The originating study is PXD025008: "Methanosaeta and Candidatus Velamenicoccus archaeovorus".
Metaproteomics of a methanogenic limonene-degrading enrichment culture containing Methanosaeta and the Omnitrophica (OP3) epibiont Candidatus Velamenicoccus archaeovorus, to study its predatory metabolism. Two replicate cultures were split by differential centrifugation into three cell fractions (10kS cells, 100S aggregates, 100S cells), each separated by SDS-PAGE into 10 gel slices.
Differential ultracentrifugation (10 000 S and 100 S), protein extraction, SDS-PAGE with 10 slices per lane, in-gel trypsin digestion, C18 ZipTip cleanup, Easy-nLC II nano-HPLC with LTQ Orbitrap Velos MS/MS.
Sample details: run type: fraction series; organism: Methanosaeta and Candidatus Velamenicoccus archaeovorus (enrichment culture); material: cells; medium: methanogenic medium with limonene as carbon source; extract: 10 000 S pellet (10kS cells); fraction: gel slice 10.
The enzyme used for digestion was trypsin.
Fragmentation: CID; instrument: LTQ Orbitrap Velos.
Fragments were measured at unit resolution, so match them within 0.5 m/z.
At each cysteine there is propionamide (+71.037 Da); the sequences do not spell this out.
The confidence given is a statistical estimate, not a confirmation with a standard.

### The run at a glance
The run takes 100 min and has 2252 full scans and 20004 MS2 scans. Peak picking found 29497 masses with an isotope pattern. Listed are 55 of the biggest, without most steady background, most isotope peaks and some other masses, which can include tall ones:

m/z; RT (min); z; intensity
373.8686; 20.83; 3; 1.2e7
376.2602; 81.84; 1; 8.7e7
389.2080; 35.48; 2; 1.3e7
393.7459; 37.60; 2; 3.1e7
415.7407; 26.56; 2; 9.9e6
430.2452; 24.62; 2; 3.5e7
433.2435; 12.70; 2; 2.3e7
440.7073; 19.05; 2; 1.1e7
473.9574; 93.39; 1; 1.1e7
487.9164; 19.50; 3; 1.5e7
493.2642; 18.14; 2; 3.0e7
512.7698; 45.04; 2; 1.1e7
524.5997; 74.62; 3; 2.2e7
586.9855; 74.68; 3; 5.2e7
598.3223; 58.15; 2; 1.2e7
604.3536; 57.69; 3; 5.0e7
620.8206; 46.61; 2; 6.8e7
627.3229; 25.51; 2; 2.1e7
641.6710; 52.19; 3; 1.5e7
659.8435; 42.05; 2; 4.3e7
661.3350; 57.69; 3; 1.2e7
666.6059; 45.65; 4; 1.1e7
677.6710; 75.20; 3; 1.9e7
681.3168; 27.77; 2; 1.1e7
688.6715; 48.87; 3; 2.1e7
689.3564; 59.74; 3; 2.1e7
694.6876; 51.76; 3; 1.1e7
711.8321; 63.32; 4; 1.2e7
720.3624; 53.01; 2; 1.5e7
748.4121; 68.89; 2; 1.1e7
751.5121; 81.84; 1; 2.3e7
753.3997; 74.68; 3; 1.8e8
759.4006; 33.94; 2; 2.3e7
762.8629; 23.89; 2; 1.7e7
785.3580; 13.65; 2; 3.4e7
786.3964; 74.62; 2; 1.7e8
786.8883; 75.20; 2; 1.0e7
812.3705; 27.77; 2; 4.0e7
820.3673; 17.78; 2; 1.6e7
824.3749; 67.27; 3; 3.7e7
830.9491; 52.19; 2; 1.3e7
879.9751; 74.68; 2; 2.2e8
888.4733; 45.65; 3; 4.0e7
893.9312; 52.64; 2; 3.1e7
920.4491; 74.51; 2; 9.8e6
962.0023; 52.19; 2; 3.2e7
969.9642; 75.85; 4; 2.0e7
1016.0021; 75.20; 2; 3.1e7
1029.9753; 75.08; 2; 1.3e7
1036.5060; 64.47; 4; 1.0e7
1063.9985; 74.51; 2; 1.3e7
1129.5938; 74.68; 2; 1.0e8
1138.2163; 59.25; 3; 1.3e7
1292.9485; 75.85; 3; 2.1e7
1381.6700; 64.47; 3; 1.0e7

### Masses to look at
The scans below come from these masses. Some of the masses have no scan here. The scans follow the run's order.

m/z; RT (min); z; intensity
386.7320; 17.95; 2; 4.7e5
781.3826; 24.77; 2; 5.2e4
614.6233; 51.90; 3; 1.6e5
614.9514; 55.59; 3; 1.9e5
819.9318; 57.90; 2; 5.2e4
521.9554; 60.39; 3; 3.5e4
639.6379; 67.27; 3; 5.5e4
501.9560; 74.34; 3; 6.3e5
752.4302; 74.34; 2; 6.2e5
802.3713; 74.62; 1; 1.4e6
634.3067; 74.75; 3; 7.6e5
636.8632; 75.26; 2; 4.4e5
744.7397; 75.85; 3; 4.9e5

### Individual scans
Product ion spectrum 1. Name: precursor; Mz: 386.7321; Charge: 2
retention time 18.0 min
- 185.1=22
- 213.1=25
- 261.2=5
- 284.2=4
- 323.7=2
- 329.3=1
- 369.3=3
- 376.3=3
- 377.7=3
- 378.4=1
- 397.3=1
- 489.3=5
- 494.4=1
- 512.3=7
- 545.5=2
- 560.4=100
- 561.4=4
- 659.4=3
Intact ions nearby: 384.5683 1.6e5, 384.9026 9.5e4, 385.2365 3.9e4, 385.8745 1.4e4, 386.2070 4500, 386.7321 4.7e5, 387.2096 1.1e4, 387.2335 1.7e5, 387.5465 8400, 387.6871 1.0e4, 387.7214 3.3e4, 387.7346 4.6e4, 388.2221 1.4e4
Peaks accounted for: 560.4 -> y5 | 213.1 -> b2 | 185.1 -> a2 | 512.3 -> b5 | 489.3 -> y4 | 261.2 -> y2 | 284.2 -> b3 | 561.4 -> y5 isotope | 659.4 -> y6 | 376.3 -> y3 | 377.7 -> p-H2O 2+ | 369.3 -> a4 | 494.4 -> b5-H2O | 397.3 -> b4
Top hit: IVAIDNK
Match confidence: 99%

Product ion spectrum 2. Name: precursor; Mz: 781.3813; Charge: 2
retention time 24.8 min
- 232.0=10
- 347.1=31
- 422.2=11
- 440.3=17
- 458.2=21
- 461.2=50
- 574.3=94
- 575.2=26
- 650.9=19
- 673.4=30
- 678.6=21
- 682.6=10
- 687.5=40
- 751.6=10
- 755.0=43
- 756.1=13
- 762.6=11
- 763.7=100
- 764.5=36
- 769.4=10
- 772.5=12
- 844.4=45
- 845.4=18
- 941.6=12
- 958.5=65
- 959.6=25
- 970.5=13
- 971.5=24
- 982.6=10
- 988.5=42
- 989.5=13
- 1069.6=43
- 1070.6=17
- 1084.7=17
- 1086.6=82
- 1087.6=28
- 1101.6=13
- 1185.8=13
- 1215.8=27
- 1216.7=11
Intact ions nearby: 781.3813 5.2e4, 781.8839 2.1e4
Peaks accounted for: -
Top hit: unassigned

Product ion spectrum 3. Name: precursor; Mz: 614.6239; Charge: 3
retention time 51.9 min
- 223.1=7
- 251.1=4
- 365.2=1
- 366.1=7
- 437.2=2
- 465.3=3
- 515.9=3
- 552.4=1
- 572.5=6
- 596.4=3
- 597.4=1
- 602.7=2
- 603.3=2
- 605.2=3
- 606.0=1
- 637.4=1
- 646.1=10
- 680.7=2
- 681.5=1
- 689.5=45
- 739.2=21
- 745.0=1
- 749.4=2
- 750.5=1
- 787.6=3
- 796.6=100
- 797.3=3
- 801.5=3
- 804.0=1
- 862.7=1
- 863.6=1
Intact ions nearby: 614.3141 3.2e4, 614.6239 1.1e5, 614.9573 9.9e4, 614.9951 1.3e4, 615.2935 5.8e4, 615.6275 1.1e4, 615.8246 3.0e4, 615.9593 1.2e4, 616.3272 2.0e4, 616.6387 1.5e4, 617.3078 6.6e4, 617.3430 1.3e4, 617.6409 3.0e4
Peaks accounted for: 796.6 -> y14 2+ | 689.5 -> y12 2+ | 739.2 -> y13 2+ | 646.1 -> y11 2+ | 366.1 -> b3 | 223.1 -> a2 | 572.5 -> y10 2+ | 251.1 -> b2 | 515.9 -> y9 2+ | 787.6 -> y14-H2O 2+ | 465.3 -> b4 | 437.2 -> a4
Top hit: SYDVSFINFNGTNAHR
Match confidence: 90%

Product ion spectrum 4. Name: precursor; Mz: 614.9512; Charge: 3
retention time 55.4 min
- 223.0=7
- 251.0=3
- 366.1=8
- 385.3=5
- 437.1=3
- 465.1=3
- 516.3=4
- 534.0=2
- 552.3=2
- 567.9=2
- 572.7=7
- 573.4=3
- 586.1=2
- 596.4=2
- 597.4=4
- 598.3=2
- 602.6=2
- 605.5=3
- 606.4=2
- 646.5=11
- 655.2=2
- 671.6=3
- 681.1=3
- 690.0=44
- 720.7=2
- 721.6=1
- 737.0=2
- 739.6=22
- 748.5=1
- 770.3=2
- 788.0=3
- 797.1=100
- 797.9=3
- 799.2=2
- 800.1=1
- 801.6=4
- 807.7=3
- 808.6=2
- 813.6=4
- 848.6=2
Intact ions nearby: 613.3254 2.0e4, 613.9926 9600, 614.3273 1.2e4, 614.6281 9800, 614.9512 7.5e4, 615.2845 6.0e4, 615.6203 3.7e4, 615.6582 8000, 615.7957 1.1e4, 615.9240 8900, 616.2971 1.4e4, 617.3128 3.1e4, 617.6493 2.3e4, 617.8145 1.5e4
Against scan 3, this peptide measures about 0.98 Da heavier. Recurring here: that scan's b3, b4, y9 2+, y10 2+, y11 2+, y12 2+, y13 2+ and y14 2+.
Peaks accounted for: 797.1 -> y14 2+ | 690.0 -> y12 2+ | 739.6 -> y13 2+ | 646.5 -> y11 2+ | 366.1 -> b3 | 223.0 -> a2 | 572.7 -> y10 2+ | 516.3 -> y9 2+ | 465.1 -> b4 | 251.0 -> b2 | 552.3 -> b5 | 655.2 -> y6
Top hit: SYDVSFINFN[+0.9840]GTNAHR
Match confidence: 85%
Alternatives: SYDVSFIN[+0.9840]FNGTNAHR - 10%
Localization is not certain.

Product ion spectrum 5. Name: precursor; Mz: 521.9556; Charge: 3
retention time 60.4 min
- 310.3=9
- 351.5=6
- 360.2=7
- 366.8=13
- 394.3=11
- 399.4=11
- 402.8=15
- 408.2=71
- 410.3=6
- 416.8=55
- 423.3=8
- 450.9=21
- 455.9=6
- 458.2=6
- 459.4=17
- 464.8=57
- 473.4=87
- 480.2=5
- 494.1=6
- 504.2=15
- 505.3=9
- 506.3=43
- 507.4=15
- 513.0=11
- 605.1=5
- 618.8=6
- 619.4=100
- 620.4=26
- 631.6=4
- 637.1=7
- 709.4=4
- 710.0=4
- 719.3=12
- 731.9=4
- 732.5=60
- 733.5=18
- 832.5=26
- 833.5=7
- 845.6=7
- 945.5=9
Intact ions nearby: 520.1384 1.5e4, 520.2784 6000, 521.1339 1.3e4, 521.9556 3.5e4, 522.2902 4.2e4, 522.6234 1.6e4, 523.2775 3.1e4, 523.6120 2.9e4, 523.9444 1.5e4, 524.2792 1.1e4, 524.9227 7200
Peaks accounted for: 619.4 -> y5 | 473.4 -> b8 2+ | 732.5 -> y6 | 416.8 -> b7 2+ | 506.3 -> y4 | 832.5 -> b7 | 620.4 -> y5 isotope | 733.5 -> y6 isotope | 507.4 -> y4 isotope | 366.8 -> y6 2+ | 719.3 -> b6 | 945.5 -> b8 | 310.3 -> y5 2+ | 423.3 -> y7 2+ | 833.5 -> b7 isotope | 360.2 -> b6 2+ | 845.6 -> y7 | 458.2 -> b4 | 480.2 -> y8 2+ | 709.4 -> b12 2+
Top hit: GRDEFNLIIPYVK
Match confidence: 99%

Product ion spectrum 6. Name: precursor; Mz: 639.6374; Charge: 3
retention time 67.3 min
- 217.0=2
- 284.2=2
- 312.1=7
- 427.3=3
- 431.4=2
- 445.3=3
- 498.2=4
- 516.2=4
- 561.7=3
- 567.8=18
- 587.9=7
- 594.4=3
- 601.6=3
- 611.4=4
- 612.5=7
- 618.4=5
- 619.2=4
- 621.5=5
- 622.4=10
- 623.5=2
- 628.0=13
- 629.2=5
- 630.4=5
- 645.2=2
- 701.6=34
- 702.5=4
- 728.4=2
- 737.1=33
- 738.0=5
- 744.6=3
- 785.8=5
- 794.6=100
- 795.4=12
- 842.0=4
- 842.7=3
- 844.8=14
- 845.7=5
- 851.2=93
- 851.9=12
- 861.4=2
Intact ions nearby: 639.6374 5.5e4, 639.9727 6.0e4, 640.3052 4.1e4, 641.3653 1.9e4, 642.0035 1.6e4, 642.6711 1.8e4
Peaks accounted for: 794.6 -> y14 2+ | 851.2 -> y15 2+ | 701.6 -> y12 2+ | 737.1 -> y13 2+ | 567.8 -> y15 3+ | 628.0 -> b12-H2O 2+ | 312.1 -> b3-H2O | 587.9 -> y10 2+ | 629.2 -> b6 | 516.2 -> b5 | 445.3 -> b4 | 861.4 -> y7 | 217.0 -> b2 | 645.2 -> y5
Top hit: DTLDALNSILTDM[+15.9949]HEGR
Match confidence: 99%

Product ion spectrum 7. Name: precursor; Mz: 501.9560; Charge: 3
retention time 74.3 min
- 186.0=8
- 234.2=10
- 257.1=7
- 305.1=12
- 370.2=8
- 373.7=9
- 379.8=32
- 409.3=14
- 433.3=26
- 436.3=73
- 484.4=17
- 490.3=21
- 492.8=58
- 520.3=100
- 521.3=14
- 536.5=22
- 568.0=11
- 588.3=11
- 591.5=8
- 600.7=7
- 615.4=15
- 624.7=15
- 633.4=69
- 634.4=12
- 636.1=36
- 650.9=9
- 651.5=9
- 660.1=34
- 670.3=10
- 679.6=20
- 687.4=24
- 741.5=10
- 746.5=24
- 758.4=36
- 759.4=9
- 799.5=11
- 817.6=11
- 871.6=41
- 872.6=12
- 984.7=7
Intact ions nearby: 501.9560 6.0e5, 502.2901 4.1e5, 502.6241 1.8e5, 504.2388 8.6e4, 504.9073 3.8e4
Peaks accounted for: 520.3 -> y5 | 436.3 -> b9 2+ | 633.4 -> y6 | 492.8 -> b10 2+ | 871.6 -> b9 | 636.1 -> b13 2+ | 758.4 -> b8 | 660.1 -> y13 2+ | 379.8 -> b8 2+ | 433.3 -> y4 | 746.5 -> y7 | 687.4 -> b7 | 536.5 -> b11 2+ | 679.6 -> b14 2+ | 615.4 -> y6-H2O or y12-H2O 2+ | 624.7 -> y12 2+ | 521.3 -> y5 isotope | 409.3 -> y8 2+ | 634.4 -> y6 isotope | 872.6 -> b9 isotope | 305.1 -> y3 | 568.0 -> y11 2+ | 799.5 -> y8-H2O | 588.3 -> b6 | 817.6 -> y8 | 234.2 -> y2 | 373.7 -> y7 2+ | 759.4 -> b8 isotope | 370.2 -> b4 | 591.5 -> b12-H2O 2+ | 186.0 -> b2 | 257.1 -> b3 | 600.7 -> b12 2+ | 984.7 -> b10
Top hit: NAALFAVALLSQASK
Match confidence: 99%

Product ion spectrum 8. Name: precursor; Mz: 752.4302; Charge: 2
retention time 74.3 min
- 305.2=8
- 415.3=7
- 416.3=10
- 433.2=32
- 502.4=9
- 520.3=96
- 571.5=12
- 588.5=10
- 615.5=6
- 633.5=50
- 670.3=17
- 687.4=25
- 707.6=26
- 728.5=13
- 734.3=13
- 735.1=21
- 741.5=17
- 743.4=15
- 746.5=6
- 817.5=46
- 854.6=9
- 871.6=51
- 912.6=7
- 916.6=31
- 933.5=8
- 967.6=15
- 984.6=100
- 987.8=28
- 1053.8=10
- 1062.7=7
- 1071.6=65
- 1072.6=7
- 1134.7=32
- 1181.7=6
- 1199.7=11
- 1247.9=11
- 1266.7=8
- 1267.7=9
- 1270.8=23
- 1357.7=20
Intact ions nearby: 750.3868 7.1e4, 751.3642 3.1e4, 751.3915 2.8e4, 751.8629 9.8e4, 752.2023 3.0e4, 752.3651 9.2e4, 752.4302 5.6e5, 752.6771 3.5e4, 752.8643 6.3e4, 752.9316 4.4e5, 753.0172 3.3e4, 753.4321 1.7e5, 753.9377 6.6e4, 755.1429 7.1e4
Same neutral mass as scan 7, in a different charge state and at about the same time. The peaks in common include scan 7's b9, b10, y3, y4, y5, y6, y7 and y8.
Peaks accounted for: 984.6 -> b10 | 520.3 -> y5 | 1071.6 -> b11 | 871.6 -> b9 | 633.5 -> y6 | 817.5 -> y8 | 1134.7 -> y11 | 433.2 -> y4 | 916.6 -> y9 | 987.8 -> y10 | 687.4 -> b7 | 1270.8 -> b13 | 1357.7 -> b14 | 741.5 -> b8-NH3 | 670.3 -> b7-NH3 | 967.6 -> b10-NH3 | 743.4 -> p-H2O 2+ | 728.5 -> y7-H2O | 571.5 -> b6-NH3 | 1247.9 -> y12 | 1199.7 -> b12 | 588.5 -> b6 | 1053.8 -> b11-H2O | 416.3 -> y4-NH3 | 502.4 -> y5-H2O | 854.6 -> b9-NH3 | 305.2 -> y3 | 1072.6 -> b11 isotope | 415.3 -> y4-H2O | 746.5 -> y7 | 1181.7 -> b12-H2O
Top hit: NAALFAVALLSQASK
Match confidence: 99%

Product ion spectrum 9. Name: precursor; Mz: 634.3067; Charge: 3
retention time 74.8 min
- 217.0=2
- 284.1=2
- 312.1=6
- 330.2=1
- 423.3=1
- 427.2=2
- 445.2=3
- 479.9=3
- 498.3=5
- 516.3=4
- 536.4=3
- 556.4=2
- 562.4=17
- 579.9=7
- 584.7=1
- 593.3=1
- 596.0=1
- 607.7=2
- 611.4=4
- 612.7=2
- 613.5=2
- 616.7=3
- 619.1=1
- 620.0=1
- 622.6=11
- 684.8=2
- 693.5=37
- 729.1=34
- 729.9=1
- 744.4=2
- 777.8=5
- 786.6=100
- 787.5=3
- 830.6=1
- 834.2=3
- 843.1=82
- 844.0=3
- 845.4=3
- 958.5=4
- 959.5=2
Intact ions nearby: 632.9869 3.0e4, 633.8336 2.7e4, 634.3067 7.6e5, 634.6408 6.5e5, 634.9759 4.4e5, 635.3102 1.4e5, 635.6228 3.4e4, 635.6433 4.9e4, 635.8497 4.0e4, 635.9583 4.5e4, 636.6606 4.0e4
Relative to scan 6, the neutral mass is about 15.99 Da lighter. Recurring here: that scan's b2, b4 and b5. Shifted by that mass, divided by the ion's charge: that scan's y7 to 845.4, y12 2+ to 693.5, y13 2+ to 729.1, y14 2+ to 786.6, y15 2+ to 843.1.
Peaks accounted for: 786.6 -> y14 2+ | 843.1 -> y15 2+ | 693.5 -> y12 2+ | 729.1 -> y13 2+ | 562.4 -> y15 3+ | 312.1 -> b3-H2O | 516.3 -> b5 | 958.5 -> y8 | 845.4 -> y7 | 479.9 -> y8 2+ | 445.2 -> b4 | 536.4 -> y9 2+ | 217.0 -> b2 | 427.2 -> b4-H2O | 959.5 -> y8 isotope | 330.2 -> b3
Top hit: DTLDALNSILTDMHEGR
Match confidence: 99%

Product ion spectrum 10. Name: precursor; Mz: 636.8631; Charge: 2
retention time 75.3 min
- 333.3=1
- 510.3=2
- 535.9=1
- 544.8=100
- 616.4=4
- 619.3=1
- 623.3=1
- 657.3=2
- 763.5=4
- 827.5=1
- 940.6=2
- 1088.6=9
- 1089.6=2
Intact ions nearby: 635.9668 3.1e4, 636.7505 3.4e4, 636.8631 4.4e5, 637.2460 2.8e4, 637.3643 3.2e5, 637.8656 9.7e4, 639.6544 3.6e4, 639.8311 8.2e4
Peaks accounted for: 544.8 -> y10 2+ | 1088.6 -> y10 | 763.5 -> y7 | 616.4 -> y6 | 510.3 -> b5 | 1089.6 -> y10 isotope | 657.3 -> b6 | 940.6 -> b9 | 827.5 -> b8
Top hit: ALPDIFGLLGEK
Match confidence: 90%

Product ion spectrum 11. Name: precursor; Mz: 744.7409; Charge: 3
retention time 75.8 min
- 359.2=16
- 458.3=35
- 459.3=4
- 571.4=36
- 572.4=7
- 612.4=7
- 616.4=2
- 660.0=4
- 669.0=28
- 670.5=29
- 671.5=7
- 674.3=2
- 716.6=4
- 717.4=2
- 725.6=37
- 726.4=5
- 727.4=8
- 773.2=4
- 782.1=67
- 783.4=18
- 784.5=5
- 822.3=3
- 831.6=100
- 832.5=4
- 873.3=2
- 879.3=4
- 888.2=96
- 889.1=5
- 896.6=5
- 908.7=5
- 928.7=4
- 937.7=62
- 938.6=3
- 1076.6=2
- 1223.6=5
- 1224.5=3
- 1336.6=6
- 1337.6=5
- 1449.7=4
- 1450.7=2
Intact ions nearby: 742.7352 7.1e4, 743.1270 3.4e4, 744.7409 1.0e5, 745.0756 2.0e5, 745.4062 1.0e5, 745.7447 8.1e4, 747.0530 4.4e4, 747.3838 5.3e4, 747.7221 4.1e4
Peaks accounted for: 831.6 -> b15 2+ | 888.2 -> b16 2+ | 782.1 -> b14 2+ | 937.7 -> b17 2+ | 725.6 -> b13 2+ | 571.4 -> y5 | 458.3 -> y4 | 670.5 -> y6 | 669.0 -> b12 2+ | 783.4 -> y7 | 359.2 -> y3 | 671.5 -> y6 isotope | 572.4 -> y5 isotope | 612.4 -> b11 2+ | 1336.6 -> b12 | 1223.6 -> b11 | 784.5 -> y7 isotope | 896.6 -> y8 | 1337.6 -> b12 isotope | 459.3 -> y4 isotope | 1449.7 -> b13 | 716.6 -> b13-H2O 2+ | 660.0 -> b12-H2O 2+ | 928.7 -> b17-H2O 2+ | 1224.5 -> b11 isotope | 1450.7 -> b13 isotope | 1076.6 -> b10
Top hit: QFFSGPEDPAFILIVIVPSR
Match confidence: 99%

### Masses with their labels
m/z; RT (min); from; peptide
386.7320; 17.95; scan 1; IVAIDNK
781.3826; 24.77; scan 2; unassigned
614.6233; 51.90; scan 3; SYDVSFINFNGTNAHR
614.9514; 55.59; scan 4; SYDVSFINFN[+0.9840]GTNAHR (site uncertain)
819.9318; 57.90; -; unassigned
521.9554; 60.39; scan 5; GRDEFNLIIPYVK
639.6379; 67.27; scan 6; DTLDALNSILTDM[+15.9949]HEGR
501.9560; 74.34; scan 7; NAALFAVALLSQASK
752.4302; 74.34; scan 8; NAALFAVALLSQASK
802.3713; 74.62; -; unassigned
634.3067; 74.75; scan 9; DTLDALNSILTDMHEGR
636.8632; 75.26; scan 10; ALPDIFGLLGEK
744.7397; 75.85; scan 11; QFFSGPEDPAFILIVIVPSR